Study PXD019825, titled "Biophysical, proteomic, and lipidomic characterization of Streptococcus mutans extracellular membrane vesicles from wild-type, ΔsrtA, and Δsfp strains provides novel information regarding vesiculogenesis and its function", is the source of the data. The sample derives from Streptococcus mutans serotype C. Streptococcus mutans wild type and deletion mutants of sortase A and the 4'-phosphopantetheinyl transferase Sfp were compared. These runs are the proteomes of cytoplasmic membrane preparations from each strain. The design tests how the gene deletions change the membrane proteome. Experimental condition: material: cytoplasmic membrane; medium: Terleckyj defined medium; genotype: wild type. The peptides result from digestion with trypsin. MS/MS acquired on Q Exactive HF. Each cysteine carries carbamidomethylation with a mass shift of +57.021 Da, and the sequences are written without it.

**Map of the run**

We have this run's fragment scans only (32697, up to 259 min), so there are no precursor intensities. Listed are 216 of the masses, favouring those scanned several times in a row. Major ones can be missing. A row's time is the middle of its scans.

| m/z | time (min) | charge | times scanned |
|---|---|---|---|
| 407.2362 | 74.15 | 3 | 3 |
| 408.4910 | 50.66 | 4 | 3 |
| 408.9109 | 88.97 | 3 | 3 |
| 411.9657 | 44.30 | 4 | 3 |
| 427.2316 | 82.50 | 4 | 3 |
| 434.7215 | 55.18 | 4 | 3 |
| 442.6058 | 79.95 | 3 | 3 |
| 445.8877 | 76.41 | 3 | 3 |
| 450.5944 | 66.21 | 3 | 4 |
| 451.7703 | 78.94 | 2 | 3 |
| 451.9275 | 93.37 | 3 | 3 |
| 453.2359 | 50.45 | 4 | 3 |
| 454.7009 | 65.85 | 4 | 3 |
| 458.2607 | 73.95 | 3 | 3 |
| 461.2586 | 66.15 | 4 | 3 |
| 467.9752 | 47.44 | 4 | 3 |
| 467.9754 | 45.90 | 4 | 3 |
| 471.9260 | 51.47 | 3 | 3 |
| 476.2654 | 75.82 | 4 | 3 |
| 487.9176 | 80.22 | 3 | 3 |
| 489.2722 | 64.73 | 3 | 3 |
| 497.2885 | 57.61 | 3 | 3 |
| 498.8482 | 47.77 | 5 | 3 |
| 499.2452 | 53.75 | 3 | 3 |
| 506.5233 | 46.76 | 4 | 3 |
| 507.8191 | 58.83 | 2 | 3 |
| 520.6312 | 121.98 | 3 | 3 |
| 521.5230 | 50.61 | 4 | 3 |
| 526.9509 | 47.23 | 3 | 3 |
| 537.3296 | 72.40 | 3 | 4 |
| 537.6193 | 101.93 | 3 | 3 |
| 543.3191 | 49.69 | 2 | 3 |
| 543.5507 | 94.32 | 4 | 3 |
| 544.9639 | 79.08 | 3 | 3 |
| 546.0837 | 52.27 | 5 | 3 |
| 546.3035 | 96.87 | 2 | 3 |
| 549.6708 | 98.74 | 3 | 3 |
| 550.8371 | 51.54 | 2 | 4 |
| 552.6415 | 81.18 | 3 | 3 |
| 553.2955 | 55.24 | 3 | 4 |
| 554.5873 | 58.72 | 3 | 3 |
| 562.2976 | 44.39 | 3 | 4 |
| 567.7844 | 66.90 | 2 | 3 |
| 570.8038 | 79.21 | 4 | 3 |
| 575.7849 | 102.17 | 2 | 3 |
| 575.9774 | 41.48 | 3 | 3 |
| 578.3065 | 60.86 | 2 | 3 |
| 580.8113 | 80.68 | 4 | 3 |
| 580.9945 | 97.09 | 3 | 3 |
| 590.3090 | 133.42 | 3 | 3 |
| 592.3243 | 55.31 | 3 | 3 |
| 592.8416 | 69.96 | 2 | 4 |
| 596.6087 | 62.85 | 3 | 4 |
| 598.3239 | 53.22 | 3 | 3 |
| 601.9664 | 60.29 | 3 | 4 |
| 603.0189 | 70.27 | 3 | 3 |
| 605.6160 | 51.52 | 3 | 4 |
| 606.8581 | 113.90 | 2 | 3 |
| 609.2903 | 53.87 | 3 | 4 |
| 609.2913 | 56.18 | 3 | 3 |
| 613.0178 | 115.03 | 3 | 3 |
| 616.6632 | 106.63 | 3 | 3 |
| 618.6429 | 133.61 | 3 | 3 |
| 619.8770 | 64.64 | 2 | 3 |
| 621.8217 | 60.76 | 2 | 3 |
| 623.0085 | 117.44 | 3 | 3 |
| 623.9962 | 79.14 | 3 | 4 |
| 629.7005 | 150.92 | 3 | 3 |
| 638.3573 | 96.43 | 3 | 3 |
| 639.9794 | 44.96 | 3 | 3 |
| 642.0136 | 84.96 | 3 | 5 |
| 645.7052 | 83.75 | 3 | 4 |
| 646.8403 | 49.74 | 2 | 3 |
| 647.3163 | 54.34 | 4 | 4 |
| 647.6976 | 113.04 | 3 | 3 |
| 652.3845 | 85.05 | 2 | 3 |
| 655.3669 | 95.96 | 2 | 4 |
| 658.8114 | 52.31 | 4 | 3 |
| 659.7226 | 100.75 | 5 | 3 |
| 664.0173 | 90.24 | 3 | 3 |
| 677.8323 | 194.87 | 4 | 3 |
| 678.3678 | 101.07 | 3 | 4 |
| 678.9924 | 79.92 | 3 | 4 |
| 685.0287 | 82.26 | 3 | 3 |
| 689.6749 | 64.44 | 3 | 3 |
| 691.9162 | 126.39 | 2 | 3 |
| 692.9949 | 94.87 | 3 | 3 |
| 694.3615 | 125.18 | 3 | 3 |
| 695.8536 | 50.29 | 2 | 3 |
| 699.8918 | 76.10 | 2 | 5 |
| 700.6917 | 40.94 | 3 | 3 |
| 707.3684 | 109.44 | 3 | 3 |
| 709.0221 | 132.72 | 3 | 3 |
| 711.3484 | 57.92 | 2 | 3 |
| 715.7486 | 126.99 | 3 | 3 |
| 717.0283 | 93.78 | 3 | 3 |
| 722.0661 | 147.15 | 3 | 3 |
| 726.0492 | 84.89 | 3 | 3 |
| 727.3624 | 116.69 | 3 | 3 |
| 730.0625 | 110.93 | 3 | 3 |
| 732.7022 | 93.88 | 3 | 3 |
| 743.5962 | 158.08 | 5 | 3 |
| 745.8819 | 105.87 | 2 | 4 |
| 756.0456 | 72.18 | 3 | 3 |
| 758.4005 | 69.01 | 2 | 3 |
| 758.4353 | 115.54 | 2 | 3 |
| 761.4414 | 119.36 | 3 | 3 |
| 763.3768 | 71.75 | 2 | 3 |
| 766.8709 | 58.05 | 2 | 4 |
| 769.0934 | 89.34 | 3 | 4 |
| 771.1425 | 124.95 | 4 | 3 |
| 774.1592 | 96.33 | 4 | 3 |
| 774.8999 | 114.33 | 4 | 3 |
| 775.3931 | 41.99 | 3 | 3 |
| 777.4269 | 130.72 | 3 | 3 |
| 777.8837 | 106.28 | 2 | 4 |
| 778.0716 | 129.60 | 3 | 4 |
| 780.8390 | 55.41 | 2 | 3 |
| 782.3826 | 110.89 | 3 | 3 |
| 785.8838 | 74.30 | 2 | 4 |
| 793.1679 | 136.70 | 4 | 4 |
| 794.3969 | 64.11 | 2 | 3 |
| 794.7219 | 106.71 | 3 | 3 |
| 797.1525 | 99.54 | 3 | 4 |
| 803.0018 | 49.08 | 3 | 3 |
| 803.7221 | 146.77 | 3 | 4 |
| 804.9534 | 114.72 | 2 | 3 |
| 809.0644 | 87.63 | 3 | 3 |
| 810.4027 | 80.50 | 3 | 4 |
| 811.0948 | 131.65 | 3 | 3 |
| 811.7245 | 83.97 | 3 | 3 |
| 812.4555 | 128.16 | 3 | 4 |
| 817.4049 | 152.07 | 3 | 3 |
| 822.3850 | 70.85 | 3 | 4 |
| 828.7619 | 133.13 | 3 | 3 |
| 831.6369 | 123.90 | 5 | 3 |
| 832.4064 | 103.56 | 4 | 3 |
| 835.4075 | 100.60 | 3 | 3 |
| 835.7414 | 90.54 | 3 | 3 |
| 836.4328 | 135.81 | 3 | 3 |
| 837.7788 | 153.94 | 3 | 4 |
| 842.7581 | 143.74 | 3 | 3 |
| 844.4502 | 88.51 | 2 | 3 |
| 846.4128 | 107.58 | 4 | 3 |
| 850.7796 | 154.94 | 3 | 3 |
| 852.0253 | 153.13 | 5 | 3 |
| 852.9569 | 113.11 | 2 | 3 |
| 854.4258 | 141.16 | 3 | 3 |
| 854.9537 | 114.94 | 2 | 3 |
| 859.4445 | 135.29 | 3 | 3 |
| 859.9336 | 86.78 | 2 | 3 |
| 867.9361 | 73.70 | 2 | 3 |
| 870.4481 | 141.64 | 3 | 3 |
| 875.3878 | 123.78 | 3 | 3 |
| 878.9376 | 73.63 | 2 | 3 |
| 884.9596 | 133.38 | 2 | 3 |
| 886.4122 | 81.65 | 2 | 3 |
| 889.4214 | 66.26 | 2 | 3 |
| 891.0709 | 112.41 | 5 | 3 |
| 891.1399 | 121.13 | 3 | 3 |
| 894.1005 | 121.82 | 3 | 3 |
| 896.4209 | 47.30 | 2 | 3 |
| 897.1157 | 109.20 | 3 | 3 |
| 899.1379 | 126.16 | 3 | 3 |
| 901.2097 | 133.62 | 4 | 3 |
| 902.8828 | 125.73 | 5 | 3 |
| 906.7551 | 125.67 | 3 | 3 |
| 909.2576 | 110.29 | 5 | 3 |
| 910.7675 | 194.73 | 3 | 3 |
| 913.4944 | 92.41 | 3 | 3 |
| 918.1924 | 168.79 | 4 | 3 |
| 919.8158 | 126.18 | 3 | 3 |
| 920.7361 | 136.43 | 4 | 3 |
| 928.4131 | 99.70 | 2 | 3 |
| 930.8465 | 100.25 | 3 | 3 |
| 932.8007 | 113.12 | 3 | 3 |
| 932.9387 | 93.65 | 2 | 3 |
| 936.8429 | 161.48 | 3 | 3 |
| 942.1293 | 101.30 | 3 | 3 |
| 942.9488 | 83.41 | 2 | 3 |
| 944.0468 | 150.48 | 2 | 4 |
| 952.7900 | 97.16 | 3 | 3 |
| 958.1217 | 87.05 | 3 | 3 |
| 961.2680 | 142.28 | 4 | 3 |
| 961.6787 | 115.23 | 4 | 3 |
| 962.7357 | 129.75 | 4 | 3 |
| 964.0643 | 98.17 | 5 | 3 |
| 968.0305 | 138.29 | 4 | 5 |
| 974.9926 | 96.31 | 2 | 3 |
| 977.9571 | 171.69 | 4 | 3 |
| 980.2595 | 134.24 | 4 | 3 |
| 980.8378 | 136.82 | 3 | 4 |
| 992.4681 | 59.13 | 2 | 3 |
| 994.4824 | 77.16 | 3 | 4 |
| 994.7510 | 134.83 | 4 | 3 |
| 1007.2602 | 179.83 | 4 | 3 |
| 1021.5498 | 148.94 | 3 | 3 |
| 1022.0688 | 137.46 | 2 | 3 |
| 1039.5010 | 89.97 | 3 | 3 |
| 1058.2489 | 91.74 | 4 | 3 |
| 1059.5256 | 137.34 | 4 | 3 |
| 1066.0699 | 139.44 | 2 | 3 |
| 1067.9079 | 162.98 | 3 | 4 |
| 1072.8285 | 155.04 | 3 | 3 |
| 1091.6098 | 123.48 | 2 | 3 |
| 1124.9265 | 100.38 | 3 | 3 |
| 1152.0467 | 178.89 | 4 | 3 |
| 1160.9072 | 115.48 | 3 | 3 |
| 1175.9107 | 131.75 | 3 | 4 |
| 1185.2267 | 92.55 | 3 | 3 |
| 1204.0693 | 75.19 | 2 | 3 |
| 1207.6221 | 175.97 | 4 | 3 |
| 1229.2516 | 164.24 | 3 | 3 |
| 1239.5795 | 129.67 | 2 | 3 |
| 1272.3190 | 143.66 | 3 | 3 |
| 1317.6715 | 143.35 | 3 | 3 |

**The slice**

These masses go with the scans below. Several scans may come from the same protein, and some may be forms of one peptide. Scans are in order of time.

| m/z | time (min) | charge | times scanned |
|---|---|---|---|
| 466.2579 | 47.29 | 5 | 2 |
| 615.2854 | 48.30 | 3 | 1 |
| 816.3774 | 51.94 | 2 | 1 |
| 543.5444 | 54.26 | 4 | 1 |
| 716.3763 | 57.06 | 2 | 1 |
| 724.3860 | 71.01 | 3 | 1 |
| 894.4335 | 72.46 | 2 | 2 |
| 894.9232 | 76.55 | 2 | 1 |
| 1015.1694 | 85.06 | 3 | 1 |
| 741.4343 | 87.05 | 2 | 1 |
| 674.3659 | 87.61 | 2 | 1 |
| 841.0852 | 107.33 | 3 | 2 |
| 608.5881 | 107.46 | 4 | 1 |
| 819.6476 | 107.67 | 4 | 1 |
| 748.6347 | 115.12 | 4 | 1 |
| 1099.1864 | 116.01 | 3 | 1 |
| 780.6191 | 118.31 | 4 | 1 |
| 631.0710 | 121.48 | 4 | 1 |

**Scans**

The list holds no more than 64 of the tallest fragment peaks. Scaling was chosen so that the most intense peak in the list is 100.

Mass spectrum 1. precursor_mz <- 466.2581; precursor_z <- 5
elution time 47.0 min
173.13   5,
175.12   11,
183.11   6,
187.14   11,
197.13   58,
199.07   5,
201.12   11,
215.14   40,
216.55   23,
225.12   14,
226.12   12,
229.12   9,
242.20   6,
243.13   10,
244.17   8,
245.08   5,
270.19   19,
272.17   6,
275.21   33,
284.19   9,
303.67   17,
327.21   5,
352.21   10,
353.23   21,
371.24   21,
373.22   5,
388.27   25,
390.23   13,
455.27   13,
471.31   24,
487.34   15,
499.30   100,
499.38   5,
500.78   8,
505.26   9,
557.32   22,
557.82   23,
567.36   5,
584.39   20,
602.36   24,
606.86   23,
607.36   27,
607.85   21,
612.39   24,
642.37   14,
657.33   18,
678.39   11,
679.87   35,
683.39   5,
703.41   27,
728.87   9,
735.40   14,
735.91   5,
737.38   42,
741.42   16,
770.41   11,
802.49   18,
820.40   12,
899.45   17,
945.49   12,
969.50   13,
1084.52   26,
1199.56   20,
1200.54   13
Peptide matches:
  RITQIEIDGSIRPITEDDKK (confidence 99%)
Protein: P-type Ca(2+) transporter (SMU_723, Q8DV01)
Interpreted peaks:
| m/z | ion |
|---|---|
| 275.21 | y2 |
| 390.23 | y3 |
| 505.26 | y4 |
| 945.49 | y8 |
| 607.85 | y10²⁺ |
| 679.87 | y12²⁺ |
| 737.38 | y13²⁺ |
| 270.19 | b2 |
| 371.24 | b3 |
| 499.30 | b4 |
| 612.39 | b5 |
| 741.42 | b6 |
| 728.87 | y13-NH3²⁺ |
| 353.23 | b3-H2O |
| 242.20 | a2 |
| 471.31 | a4 |
| 584.39 | a5 |

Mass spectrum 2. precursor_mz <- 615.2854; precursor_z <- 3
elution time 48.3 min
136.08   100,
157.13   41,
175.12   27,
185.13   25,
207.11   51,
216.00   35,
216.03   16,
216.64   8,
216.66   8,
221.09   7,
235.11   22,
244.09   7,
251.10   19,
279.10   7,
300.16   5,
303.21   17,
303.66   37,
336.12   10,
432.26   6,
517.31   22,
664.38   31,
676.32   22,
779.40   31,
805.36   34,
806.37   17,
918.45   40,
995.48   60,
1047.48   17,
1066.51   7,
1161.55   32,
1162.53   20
Peptide matches:
  LADYGYNELEEDEKR (confidence 99%)
Protein: P-type Ca(2+) transporter (SMU_723, Q8DV01)
Interpreted peaks:
| m/z | ion |
|---|---|
| 175.12 | y1 |
| 303.21 | y2 |
| 432.26 | y3 |
| 676.32 | y5 |
| 805.36 | y6 |
| 918.45 | y7 |
| 1047.48 | y8 |
| 1161.55 | y9 |
| 185.13 | b2 |
| 300.16 | b3 |
| 157.13 | a2 |
| 221.09 | internal YG |
| 244.09 | internal NE |
| 251.10 | internal DY-CO |
| 279.10 | internal DY |
| 336.12 | internal DYG |
| 136.08 | Imm-Y |

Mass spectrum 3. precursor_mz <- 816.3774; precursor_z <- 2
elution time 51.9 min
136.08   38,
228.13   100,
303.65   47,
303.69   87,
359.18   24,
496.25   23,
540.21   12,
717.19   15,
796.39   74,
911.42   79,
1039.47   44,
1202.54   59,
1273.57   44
Peptide matches:
  LNMAYQN[Deamidated]SNVTYGR (confidence 98%)
Protein: P-type Ca(2+) transporter (SMU_723, Q8DV01)
Interpreted peaks:
| m/z | ion |
|---|---|
| 496.25 | y4 |
| 796.39 | y7 |
| 911.42 | y8 |
| 1039.47 | y9 |
| 1202.54 | y10 |
| 1273.57 | y11 |
| 228.13 | b2 |
| 359.18 | b3 |
| 136.08 | Imm-Y |

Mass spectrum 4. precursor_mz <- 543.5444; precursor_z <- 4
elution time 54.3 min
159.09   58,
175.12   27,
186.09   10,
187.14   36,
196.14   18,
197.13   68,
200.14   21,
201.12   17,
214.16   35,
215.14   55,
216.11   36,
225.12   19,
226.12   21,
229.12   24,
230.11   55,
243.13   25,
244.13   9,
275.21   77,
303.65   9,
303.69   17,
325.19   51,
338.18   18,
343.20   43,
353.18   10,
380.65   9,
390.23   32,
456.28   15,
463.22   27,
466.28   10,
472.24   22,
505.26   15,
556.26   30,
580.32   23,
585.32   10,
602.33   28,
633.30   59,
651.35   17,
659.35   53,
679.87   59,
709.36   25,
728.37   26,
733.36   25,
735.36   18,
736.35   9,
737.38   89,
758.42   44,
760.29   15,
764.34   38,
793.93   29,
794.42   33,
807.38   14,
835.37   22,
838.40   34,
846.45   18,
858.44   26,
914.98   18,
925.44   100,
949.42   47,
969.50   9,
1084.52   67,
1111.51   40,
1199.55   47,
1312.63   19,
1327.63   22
Compared with scan 1, this peptide measures about 156.11 Da lighter. Recurring here: scan 1's y2, y3, y4, y12²⁺ and y13²⁺. Shifted by that mass: that scan's b3 to 215.14 (b2 here), b4 to 343.20 (b3 here), b5 to 456.28 (b4 here), b6 to 585.32 (b5 here).
Peptide matches:
  ITQIEIDGSIRPITEDDKK (confidence 99%)
Protein: P-type Ca(2+) transporter (SMU_723, Q8DV01)
Interpreted peaks:
| m/z | ion |
|---|---|
| 275.21 | y2 |
| 390.23 | y3 |
| 505.26 | y4 |
| 735.36 | y6 |
| 651.35 | y11²⁺ |
| 679.87 | y12²⁺ |
| 737.38 | y13²⁺ |
| 793.93 | y14²⁺ |
| 858.44 | y15²⁺ |
| 914.98 | y16²⁺ |
| 215.14 | b2 |
| 343.20 | b3 |
| 456.28 | b4 |
| 585.32 | b5 |
| 244.13 | y4-H2O²⁺ |
| 728.37 | y13-H2O²⁺ |
| 197.13 | b2-H2O |
| 325.19 | b3-H2O |
| 187.14 | a2 |
| 472.24 | internal TQIE |
| 556.26 | internal PITED |
| 794.42 | y14²⁺ isotope |
Probable second peptide in the scan: YSRPEMANIWSEENKYR (4+), giving y1 175.12, y2 338.18, y3 466.28, y4 580.32, b5 633.30, y5 709.36, b6 764.34, y6 838.40, y7 925.44, b8 949.42, y8 1111.51

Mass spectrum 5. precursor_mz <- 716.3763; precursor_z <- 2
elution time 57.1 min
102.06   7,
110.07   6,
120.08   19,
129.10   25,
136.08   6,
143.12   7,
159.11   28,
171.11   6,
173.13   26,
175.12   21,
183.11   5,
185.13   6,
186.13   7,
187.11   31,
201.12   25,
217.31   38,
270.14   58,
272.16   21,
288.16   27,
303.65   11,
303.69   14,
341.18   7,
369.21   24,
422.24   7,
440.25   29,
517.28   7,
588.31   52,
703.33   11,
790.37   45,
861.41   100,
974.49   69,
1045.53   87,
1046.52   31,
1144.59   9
Peptide matches:
  SVTVAIASDAGIGDR (confidence 99%)
Protein: P-type Ca(2+) transporter (SMU_723, Q8DV01)
Interpreted peaks:
| m/z | ion |
|---|---|
| 175.12 | y1 |
| 517.28 | y5 |
| 588.31 | y6 |
| 703.33 | y7 |
| 790.37 | y8 |
| 861.41 | y9 |
| 974.49 | y10 |
| 1045.53 | y11 |
| 1144.59 | y12 |
| 187.11 | b2 |
| 288.16 | b3 |
| 270.14 | b3-H2O |
| 369.21 | b4-H2O |
| 440.25 | b5-H2O |
| 159.11 | a2 |
| 143.12 | internal VA-CO |
| 171.11 | internal VA |
| 173.13 | internal VT-CO |
| 183.11 | internal VT-H2O |
| 185.13 | internal AI |
| 201.12 | internal VT |
| 272.16 | internal TVA |

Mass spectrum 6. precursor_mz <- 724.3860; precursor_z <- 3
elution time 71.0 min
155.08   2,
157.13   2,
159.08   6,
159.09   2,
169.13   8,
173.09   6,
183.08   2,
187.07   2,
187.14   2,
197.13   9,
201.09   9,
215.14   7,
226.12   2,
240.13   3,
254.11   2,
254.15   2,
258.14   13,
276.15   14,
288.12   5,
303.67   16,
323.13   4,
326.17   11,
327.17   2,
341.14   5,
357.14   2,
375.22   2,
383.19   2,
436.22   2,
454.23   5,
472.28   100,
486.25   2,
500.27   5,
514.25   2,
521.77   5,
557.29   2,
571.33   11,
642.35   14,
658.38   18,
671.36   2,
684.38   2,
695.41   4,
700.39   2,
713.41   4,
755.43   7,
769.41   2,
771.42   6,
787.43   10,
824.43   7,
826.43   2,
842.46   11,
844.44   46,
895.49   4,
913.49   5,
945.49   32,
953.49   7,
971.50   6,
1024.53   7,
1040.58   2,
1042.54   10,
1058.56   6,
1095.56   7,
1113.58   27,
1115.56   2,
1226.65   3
Peptide matches:
  EAASLKIEEAALTGESVPVEK (confidence 99%)
Protein: P-type Ca(2+) transporter (SMU_723, Q8DV01)
Interpreted peaks:
| m/z | ion |
|---|---|
| 276.15 | y2 |
| 375.22 | y3 |
| 472.28 | y4 |
| 658.38 | y6 |
| 787.43 | y7 |
| 844.44 | y8 |
| 945.49 | y9 |
| 1058.56 | y10 |
| 201.09 | b2 |
| 713.41 | b7 |
| 842.46 | b8 |
| 971.50 | b9 |
| 486.25 | b9²⁺ |
| 1042.54 | b10 |
| 521.77 | b10²⁺ |
| 1113.58 | b11 |
| 557.29 | b11²⁺ |
| 1226.65 | b12 |
| 258.14 | y2-H2O |
| 769.41 | y7-H2O |
| 826.43 | y8-H2O |
| 183.08 | b2-H2O |
| 254.11 | b3-H2O |
| 341.14 | b4-H2O |
| 454.23 | b5-H2O |
| 695.41 | b7-H2O |
| 953.49 | b9-H2O |
| 1024.53 | b10-H2O |
| 1095.56 | b11-H2O |
| 173.09 | a2 |
| 159.08 | internal AS |
| 169.13 | internal VP-CO |
| 187.07 | internal GE |
| 187.14 | internal LT-CO |
| 197.13 | internal VP |
| 215.14 | internal LT |
| 288.12 | internal TGE |
| 326.17 | internal PVE |
| 500.27 | internal KIEE |

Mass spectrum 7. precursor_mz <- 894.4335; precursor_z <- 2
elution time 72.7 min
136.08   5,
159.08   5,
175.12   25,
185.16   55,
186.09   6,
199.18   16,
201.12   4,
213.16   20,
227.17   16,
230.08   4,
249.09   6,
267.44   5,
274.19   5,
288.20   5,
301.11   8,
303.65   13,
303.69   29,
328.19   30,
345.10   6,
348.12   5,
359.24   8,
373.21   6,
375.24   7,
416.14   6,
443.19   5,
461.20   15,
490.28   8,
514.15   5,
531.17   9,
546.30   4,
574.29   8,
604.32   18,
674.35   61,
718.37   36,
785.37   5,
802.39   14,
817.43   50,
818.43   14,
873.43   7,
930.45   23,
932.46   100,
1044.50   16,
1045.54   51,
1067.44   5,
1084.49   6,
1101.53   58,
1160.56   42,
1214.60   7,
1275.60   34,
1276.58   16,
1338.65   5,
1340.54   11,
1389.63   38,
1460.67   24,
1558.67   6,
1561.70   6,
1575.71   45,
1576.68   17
Peptide matches:
  LVDANDDIDVNNMALR (confidence 99%)
Protein: P-type Ca(2+) transporter (SMU_723, Q8DV01)
Interpreted peaks:
| m/z | ion |
|---|---|
| 175.12 | y1 |
| 288.20 | y2 |
| 359.24 | y3 |
| 490.28 | y4 |
| 604.32 | y5 |
| 718.37 | y6 |
| 817.43 | y7 |
| 932.46 | y8 |
| 1045.54 | y9 |
| 1160.56 | y10 |
| 1275.60 | y11 |
| 1389.63 | y12 |
| 1460.67 | y13 |
| 1575.71 | y14 |
| 213.16 | b2 |
| 328.19 | b3 |
| 1558.67 | y14-NH3 |
| 185.16 | a2 |
| 186.09 | internal AN |
| 230.08 | internal ND |
| 301.11 | internal DAN |
| 345.10 | internal NDD |
| 416.14 | internal DAND |

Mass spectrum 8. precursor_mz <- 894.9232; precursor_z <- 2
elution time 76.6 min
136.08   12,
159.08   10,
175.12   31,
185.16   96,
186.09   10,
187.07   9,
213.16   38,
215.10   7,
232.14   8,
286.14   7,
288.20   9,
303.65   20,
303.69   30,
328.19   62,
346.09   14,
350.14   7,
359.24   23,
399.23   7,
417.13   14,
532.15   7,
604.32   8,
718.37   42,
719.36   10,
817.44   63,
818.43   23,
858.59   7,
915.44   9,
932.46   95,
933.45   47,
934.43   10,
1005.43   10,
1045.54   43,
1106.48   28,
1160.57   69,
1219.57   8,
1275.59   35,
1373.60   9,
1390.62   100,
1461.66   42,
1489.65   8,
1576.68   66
Compared with scan 7, this peptide measures about 0.98 Da heavier. Recurring here: scan 7's y3, y5, y6, y7, y8, y9, y10 and y11. Shifted by that mass: scan 7's y12 to 1390.62, y13 to 1461.66, y14 to 1576.68.
Peptide matches:
  LVDAN[Deamidated]DDIDVNNMALR (confidence 99%)
Protein: P-type Ca(2+) transporter (SMU_723, Q8DV01)
Interpreted peaks:
| m/z | ion |
|---|---|
| 175.12 | y1 |
| 288.20 | y2 |
| 359.24 | y3 |
| 604.32 | y5 |
| 718.37 | y6 |
| 817.44 | y7 |
| 932.46 | y8 |
| 1045.54 | y9 |
| 1160.57 | y10 |
| 1275.59 | y11 |
| 1390.62 | y12 |
| 1461.66 | y13 |
| 1576.68 | y14 |
| 213.16 | b2 |
| 328.19 | b3 |
| 399.23 | b4 |
| 915.44 | y8-NH3 |
| 1373.60 | y12-NH3 |
| 185.16 | a2 |
| 159.08 | internal DA-CO |
| 187.07 | internal DA |
| 215.10 | internal VD |
| 286.14 | internal VDA |
| 346.09 | internal N[Deamidated]DD |
| 417.13 | internal DAN[Deamidated]D |

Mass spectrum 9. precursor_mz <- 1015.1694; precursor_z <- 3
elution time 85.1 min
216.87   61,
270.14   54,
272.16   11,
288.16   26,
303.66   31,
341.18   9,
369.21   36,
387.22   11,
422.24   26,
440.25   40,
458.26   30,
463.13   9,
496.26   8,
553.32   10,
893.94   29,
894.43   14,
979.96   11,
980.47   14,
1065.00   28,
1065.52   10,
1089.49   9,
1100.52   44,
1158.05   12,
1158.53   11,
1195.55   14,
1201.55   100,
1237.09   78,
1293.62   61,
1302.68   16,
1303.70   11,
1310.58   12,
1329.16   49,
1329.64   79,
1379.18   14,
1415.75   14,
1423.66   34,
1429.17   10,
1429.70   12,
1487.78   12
Peptide matches:
  SVTVAIASDAGIGDRLNMAYQNSNVTYGR (confidence 90%)
Protein: P-type Ca(2+) transporter (SMU_723, Q8DV01)
Interpreted peaks:
| m/z | ion |
|---|---|
| 496.26 | y4 |
| 1201.55 | y10 |
| 893.94 | y15²⁺ |
| 979.96 | y17²⁺ |
| 1065.00 | y19²⁺ |
| 1100.52 | y20²⁺ |
| 1158.05 | y21²⁺ |
| 1237.09 | y23²⁺ |
| 1293.62 | y24²⁺ |
| 1329.16 | y25²⁺ |
| 288.16 | b3 |
| 387.22 | b4 |
| 458.26 | b5 |
| 270.14 | b3-H2O |
| 369.21 | b4-H2O |
| 440.25 | b5-H2O |
| 272.16 | internal TVA |

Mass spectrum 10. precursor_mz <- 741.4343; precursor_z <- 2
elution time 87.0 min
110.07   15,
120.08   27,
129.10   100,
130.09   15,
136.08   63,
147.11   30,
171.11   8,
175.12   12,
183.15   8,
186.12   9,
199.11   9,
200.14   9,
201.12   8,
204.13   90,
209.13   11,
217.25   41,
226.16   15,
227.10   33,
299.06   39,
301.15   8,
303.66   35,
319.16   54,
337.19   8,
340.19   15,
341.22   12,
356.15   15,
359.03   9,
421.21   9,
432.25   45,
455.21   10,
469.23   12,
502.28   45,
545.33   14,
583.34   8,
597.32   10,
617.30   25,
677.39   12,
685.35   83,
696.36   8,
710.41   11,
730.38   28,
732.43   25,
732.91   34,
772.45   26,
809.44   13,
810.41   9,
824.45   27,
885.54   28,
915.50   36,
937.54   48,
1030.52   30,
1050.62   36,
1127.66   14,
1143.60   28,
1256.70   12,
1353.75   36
Peptide matches:
  KPEELINIILDGK (confidence 99%)
Protein: IIABC fructose/xylitol-PTS (fxpC, Q8KWT9)
Interpreted peaks:
| m/z | ion |
|---|---|
| 147.11 | y1 |
| 204.13 | y2 |
| 319.16 | y3 |
| 432.25 | y4 |
| 545.33 | y5 |
| 772.45 | y7 |
| 885.54 | y8 |
| 1127.66 | y10 |
| 1256.70 | y11 |
| 1353.75 | y12 |
| 677.39 | y12²⁺ |
| 226.16 | b2 |
| 597.32 | b5 |
| 710.41 | b6 |
| 824.45 | b7 |
| 937.54 | b8 |
| 1050.62 | b9 |
| 129.10 | y1-H2O |
| 130.09 | y1-NH3 |
| 186.12 | y2-H2O |
| 301.15 | y3-H2O |
| 209.13 | b2-NH3 |
| 337.19 | b3-H2O |
| 732.43 | precursor-H2O²⁺ |
| 732.91 | precursor-NH3²⁺ |
| 199.11 | internal PE-CO |
| 227.10 | internal PE |
| 341.22 | internal LIN |
| 356.15 | internal PEE |
| 469.23 | internal PEEL |
| 696.36 | internal PEELIN |

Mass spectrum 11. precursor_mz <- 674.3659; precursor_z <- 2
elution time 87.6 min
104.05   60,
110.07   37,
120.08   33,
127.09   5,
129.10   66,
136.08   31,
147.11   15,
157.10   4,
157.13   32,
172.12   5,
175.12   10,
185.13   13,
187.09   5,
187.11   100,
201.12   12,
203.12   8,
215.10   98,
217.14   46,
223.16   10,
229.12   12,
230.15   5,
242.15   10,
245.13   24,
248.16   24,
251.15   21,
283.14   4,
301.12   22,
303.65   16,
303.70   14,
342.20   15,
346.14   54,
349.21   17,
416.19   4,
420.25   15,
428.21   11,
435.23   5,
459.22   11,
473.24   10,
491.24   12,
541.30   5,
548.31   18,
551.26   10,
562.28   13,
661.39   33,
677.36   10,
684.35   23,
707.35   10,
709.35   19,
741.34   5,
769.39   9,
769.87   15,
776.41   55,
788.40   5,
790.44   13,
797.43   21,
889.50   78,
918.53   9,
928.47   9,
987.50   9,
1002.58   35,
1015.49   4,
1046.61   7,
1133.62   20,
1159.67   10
Peptide matches:
  DVMLLDLQATTK (confidence 99%)
Protein: IIABC fructose/xylitol-PTS (fxpC, Q8KWT9)
Interpreted peaks:
| m/z | ion |
|---|---|
| 147.11 | y1 |
| 248.16 | y2 |
| 349.21 | y3 |
| 661.39 | y6 |
| 776.41 | y7 |
| 889.50 | y8 |
| 1002.58 | y9 |
| 1133.62 | y10 |
| 215.10 | b2 |
| 346.14 | b3 |
| 459.22 | b4 |
| 129.10 | y1-H2O |
| 230.15 | y2-H2O |
| 187.11 | a2 |
| 201.12 | internal LD-CO |
| 217.14 | internal ML-CO |
| 229.12 | internal LD |
| 242.15 | internal LQ |
| 245.13 | internal ML |
| 342.20 | internal LLD |
| 428.21 | internal DLQA |
| 473.24 | internal MLLD |
| 104.05 | Imm-M |

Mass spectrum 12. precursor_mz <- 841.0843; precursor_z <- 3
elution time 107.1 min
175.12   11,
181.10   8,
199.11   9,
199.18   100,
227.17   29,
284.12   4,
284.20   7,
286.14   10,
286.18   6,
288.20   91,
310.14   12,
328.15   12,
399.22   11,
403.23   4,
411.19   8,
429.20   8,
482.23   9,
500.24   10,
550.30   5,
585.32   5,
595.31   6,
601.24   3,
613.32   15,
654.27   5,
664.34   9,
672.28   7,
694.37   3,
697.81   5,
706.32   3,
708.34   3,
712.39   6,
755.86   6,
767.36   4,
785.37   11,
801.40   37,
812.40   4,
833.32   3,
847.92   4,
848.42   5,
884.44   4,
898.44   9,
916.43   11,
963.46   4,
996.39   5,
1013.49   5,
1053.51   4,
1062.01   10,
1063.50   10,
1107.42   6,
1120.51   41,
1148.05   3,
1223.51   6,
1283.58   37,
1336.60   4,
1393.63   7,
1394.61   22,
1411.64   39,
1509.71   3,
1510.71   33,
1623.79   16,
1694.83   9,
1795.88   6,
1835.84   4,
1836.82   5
Peptide matches:
  LIGDPTETALVQYGFDHNFDIR (confidence 99%)
Protein: P-type Ca(2+) transporter (SMU_723, Q8DV01)
Interpreted peaks:
| m/z | ion |
|---|---|
| 175.12 | y1 |
| 288.20 | y2 |
| 403.23 | y3 |
| 550.30 | y4 |
| 664.34 | y5 |
| 801.40 | y6 |
| 916.43 | y7 |
| 1063.50 | y8 |
| 1120.51 | y9 |
| 1283.58 | y10 |
| 1411.64 | y11 |
| 706.32 | y11²⁺ |
| 1510.71 | y12 |
| 755.86 | y12²⁺ |
| 1623.79 | y13 |
| 812.40 | y13²⁺ |
| 1694.83 | y14 |
| 847.92 | y14²⁺ |
| 1795.88 | y15 |
| 1013.49 | y17²⁺ |
| 1062.01 | y18²⁺ |
| 227.17 | b2 |
| 284.20 | b3 |
| 399.22 | b4 |
| 898.44 | b9 |
| 1393.63 | y11-H2O |
| 1394.61 | y11-NH3 |
| 697.81 | y11-NH3²⁺ |
| 1053.51 | y18-NH3²⁺ |
| 199.18 | a2 |
| 181.10 | internal PT-H2O |
| 199.11 | internal PT |
| 286.14 | internal IGD |
| 286.18 | internal TAL |
| 310.14 | internal PTE-H2O |
| 328.15 | internal PTE |
| 429.20 | internal PTET |
| 613.32 | internal PTETAL |
| 848.42 | y14²⁺ isotope |

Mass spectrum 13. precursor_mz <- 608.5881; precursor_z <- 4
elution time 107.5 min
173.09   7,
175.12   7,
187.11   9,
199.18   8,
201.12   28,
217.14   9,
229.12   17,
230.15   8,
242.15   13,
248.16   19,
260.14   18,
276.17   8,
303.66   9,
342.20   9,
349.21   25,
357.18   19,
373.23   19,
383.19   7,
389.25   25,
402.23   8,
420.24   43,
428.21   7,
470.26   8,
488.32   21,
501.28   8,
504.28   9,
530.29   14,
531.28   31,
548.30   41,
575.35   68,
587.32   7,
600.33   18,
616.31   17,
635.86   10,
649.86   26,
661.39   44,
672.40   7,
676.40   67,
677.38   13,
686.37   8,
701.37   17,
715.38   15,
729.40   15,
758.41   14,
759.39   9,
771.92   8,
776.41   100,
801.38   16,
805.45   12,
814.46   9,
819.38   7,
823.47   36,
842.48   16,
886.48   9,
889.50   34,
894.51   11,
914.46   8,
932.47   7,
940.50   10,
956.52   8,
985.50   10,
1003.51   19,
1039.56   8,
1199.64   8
Compared with scan 11, this peptide measures about 1083.61 Da heavier. Shared peaks include that scan's y2, y3, y6, y7 and y8.
Peptide matches:
  MKIQDLLNKDVMLLDLQATTK (confidence 99%)
Protein: IIABC fructose/xylitol-PTS (fxpC, Q8KWT9)
Interpreted peaks:
| m/z | ion |
|---|---|
| 248.16 | y2 |
| 349.21 | y3 |
| 420.24 | y4 |
| 548.30 | y5 |
| 661.39 | y6 |
| 776.41 | y7 |
| 889.50 | y8 |
| 260.14 | b2 |
| 373.23 | b3 |
| 501.28 | b4 |
| 616.31 | b5 |
| 729.40 | b6 |
| 842.48 | b7 |
| 956.52 | b8 |
| 1199.64 | b10 |
| 600.33 | b10²⁺ |
| 649.86 | b11²⁺ |
| 715.38 | b12²⁺ |
| 771.92 | b13²⁺ |
| 230.15 | y2-H2O |
| 402.23 | y4-H2O |
| 530.29 | y5-H2O |
| 531.28 | y5-NH3 |
| 758.41 | y7-H2O |
| 759.39 | y7-NH3 |
| 173.09 | internal AT |
| 201.12 | internal DL-CO |
| 229.12 | internal DL |
| 242.15 | internal IQ |
| 342.20 | internal DLL |
| 357.18 | internal IQD |
| 428.21 | internal DLQA |
| 470.26 | internal IQDL |
Probable second peptide in the scan: EADIKFDLAFTSVLTR (3+), giving y1 175.12, y2 276.17, y3 389.25, y4 488.32, y5 575.35, y6 676.40, b7 819.38, y7 823.47, b8 932.47, b9 1003.51

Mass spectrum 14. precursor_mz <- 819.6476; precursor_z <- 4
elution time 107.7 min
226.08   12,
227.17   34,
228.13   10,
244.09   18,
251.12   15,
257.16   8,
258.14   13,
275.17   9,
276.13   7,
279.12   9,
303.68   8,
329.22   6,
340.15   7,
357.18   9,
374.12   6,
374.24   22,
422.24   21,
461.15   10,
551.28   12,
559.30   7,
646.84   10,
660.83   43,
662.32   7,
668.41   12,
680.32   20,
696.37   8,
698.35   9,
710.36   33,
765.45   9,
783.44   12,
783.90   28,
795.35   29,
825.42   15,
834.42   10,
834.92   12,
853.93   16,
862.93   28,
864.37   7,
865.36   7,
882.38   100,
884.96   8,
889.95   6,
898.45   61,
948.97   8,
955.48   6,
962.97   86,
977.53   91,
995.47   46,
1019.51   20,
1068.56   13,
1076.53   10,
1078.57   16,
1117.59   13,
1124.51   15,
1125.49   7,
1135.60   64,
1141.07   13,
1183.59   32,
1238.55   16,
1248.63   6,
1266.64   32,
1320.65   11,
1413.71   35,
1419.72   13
Peptide matches:
  RLGIIDDDGIDHVFTGAELNELSDEEFQK (confidence 99%)
Protein: P-type Ca(2+) transporter (SMU_723, Q8DV01)
Interpreted peaks:
| m/z | ion |
|---|---|
| 275.17 | y2 |
| 422.24 | y3 |
| 551.28 | y4 |
| 680.32 | y5 |
| 795.35 | y6 |
| 882.38 | y7 |
| 995.47 | y8 |
| 1124.51 | y9 |
| 1238.55 | y10 |
| 668.41 | b6 |
| 783.44 | b7 |
| 898.45 | b8 |
| 955.48 | b9 |
| 1068.56 | b10 |
| 1183.59 | b11 |
| 1320.65 | b12 |
| 660.83 | b12²⁺ |
| 1419.72 | b13 |
| 710.36 | b13²⁺ |
| 783.90 | b14²⁺ |
| 834.42 | b15²⁺ |
| 862.93 | b16²⁺ |
| 962.97 | b18²⁺ |
| 1019.51 | b19²⁺ |
| 1076.53 | b20²⁺ |
| 257.16 | y2-H2O |
| 258.14 | y2-NH3 |
| 864.37 | y7-H2O |
| 865.36 | y7-NH3 |
| 825.42 | b15-H2O²⁺ |
| 853.93 | b16-H2O²⁺ |
| 226.08 | internal NE-H2O |
| 227.17 | internal II |
| 228.13 | internal LN |
| 244.09 | internal NE |
| 276.13 | internal FQ |
| 357.18 | internal ELN |
| 374.12 | internal DEE |
| 461.15 | internal SDEE |
| 834.92 | b15²⁺ isotope |

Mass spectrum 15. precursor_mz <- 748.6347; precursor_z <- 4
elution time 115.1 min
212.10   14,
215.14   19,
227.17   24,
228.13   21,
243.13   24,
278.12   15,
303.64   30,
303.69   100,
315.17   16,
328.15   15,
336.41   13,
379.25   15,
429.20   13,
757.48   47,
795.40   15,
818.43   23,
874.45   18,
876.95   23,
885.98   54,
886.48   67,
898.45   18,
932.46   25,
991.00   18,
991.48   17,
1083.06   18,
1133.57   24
Compared with scan 12, this peptide measures about 470.28 Da heavier. The peaks in common include that scan's b2 and b9. Moved by the same mass, divided by the ion's charge: that scan's y12²⁺ to 991.00 (y16²⁺ here), y14²⁺ to 1083.06 (y18²⁺ here).
Peptide matches:
  LIGDPTETALVQ[Deamidated]YGFDHNFDIREVLK (confidence 80%)
Protein: P-type Ca(2+) transporter (SMU_723, Q8DV01), if the peptide is right
Interpreted peaks:
| m/z | ion |
|---|---|
| 757.48 | y6 |
| 379.25 | y6²⁺ |
| 795.40 | y13²⁺ |
| 876.95 | y14²⁺ |
| 991.00 | y16²⁺ |
| 1083.06 | y18²⁺ |
| 1133.57 | y19²⁺ |
| 227.17 | b2 |
| 898.45 | b9 |
| 932.46 | y15-H2O²⁺ |
| 328.15 | internal PTE |
| 429.20 | internal PTET |

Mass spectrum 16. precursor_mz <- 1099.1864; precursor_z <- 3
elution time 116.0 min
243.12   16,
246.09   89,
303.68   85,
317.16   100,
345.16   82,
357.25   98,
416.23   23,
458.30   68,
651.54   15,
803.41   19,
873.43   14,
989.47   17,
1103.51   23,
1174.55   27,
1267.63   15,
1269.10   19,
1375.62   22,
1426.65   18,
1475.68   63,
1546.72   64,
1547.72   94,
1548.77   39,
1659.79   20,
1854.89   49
Peptide matches:
  GMGVVTN[Deamidated]TGMYTEVGHIAGMLANADETDTPLK with an M+1 precursor (confidence 65%)
  GMGVVTNTGMYTEVGHIAGMLANADETDTPLK with an M+2 precursor (confidence 20%)
Protein: P-type Ca(2+) transporter (SMU_723, Q8DV01)
Interpreted peaks, assuming the first:
| m/z | ion |
|---|---|
| 357.25 | y3 |
| 458.30 | y4 |
| 803.41 | y7 |
| 989.47 | y9 |
| 1103.51 | y10 |
| 1174.55 | y11 |
| 1475.68 | y14 |
| 1546.72 | y15 |
| 1659.79 | y16 |
| 1375.62 | y26²⁺ |
| 246.09 | b3 |
| 345.16 | b4 |
| 317.16 | a4 |
| 1547.72 | y15 isotope |

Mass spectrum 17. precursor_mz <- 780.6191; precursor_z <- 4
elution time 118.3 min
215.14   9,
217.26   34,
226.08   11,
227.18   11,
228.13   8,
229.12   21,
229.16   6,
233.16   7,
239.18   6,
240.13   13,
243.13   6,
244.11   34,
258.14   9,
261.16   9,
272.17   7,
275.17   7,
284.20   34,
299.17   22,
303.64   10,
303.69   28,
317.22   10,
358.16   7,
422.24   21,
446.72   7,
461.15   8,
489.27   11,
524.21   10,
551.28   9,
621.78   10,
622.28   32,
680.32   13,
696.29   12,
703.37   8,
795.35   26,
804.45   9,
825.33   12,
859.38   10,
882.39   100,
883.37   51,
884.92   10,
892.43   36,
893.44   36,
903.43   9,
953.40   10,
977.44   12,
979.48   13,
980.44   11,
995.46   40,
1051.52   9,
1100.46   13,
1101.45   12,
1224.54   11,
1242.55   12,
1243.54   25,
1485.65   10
Compared with scan 14, the neutral mass is about 156.11 Da lighter. Recurring here: scan 14's y2, y3, y4, y5, y6, y7 and y8. Shifted by that mass, divided by the ion's charge: that scan's b18²⁺ to 884.92 (b17²⁺ here).
Peptide matches:
  LGIIDDDGIDHVFTGAELNELSDEEFQK (confidence 90%)
Protein: P-type Ca(2+) transporter (SMU_723, Q8DV01)
Interpreted peaks:
| m/z | ion |
|---|---|
| 275.17 | y2 |
| 422.24 | y3 |
| 551.28 | y4 |
| 680.32 | y5 |
| 795.35 | y6 |
| 882.39 | y7 |
| 995.46 | y8 |
| 284.20 | b3 |
| 884.92 | b17²⁺ |
| 258.14 | y2-NH3 |
| 461.15 | internal SDEE |

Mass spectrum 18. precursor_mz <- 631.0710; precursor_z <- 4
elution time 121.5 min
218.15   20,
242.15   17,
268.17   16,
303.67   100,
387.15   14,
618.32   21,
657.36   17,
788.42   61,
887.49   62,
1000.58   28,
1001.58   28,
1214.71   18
Peptide matches:
  GASDMVLADDNFATIIVAVEEGRK (confidence 60%)
Protein: P-type Ca(2+) transporter (SMU_723, Q8DV01), if the peptide is right
Interpreted peaks:
| m/z | ion |
|---|---|
| 618.32 | y5 |
| 788.42 | y7 |
| 887.49 | y8 |
| 1000.58 | y9 |
| 1214.71 | y11 |
| 1001.58 | y9 isotope |

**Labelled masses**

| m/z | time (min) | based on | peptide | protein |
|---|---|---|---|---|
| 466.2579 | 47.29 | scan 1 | RITQIEIDGSIRPITEDDKK | P-type Ca(2+) transporter (Q8DV01) |
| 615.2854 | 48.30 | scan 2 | LADYGYNELEEDEKR | P-type Ca(2+) transporter (Q8DV01) |
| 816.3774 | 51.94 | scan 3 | LNMAYQN[Deamidated]SNVTYGR | P-type Ca(2+) transporter (Q8DV01) |
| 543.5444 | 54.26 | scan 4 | ITQIEIDGSIRPITEDDKK | P-type Ca(2+) transporter (Q8DV01) |
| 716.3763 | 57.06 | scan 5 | SVTVAIASDAGIGDR | P-type Ca(2+) transporter (Q8DV01) |
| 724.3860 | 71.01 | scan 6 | EAASLKIEEAALTGESVPVEK | P-type Ca(2+) transporter (Q8DV01) |
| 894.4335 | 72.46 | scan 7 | LVDANDDIDVNNMALR | P-type Ca(2+) transporter (Q8DV01) |
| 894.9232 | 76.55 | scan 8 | LVDAN[Deamidated]DDIDVNNMALR | P-type Ca(2+) transporter (Q8DV01) |
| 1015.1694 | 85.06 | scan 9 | SVTVAIASDAGIGDRLNMAYQNSNVTYGR | P-type Ca(2+) transporter (Q8DV01) |
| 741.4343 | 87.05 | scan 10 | KPEELINIILDGK | fxpC |
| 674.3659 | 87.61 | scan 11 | DVMLLDLQATTK | fxpC |
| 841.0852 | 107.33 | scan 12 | LIGDPTETALVQYGFDHNFDIR | P-type Ca(2+) transporter (Q8DV01) |
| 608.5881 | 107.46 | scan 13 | MKIQDLLNKDVMLLDLQATTK | fxpC |
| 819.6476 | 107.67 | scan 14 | RLGIIDDDGIDHVFTGAELNELSDEEFQK | P-type Ca(2+) transporter (Q8DV01) |
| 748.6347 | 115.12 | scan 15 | LIGDPTETALVQ[Deamidated]YGFDHNFDIREVLK (uncertain) | P-type Ca(2+) transporter (Q8DV01), if the peptide is right |
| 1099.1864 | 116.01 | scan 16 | GMGVVTN[Deamidated]TGMYTEVGHIAGMLANADETDTPLK with an M+1 precursor (uncertain) | P-type Ca(2+) transporter (Q8DV01) |
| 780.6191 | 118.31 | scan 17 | LGIIDDDGIDHVFTGAELNELSDEEFQK | P-type Ca(2+) transporter (Q8DV01) |
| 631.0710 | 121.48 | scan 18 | GASDMVLADDNFATIIVAVEEGRK (uncertain) | P-type Ca(2+) transporter (Q8DV01), if the peptide is right |

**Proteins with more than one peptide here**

- Scans 1, 2, 3, 4, 5, 6, 7, 8, 9, 12, 14, 16 and 17: 12 peptides of P-type Ca(2+) transporter (SMU_723, Q8DV01). These scans cover residues 38-52, 163-244, 357-372, 388-409, 455-474 and 560-588 of its 893 residues. Scans 15 and 18 may belong here too.
- Scans 10, 11 and 13: 3 peptides of IIABC fructose/xylitol-PTS (fxpC, Q8KWT9). These scans cover residues 1-21 and 254-266 of its 655 residues.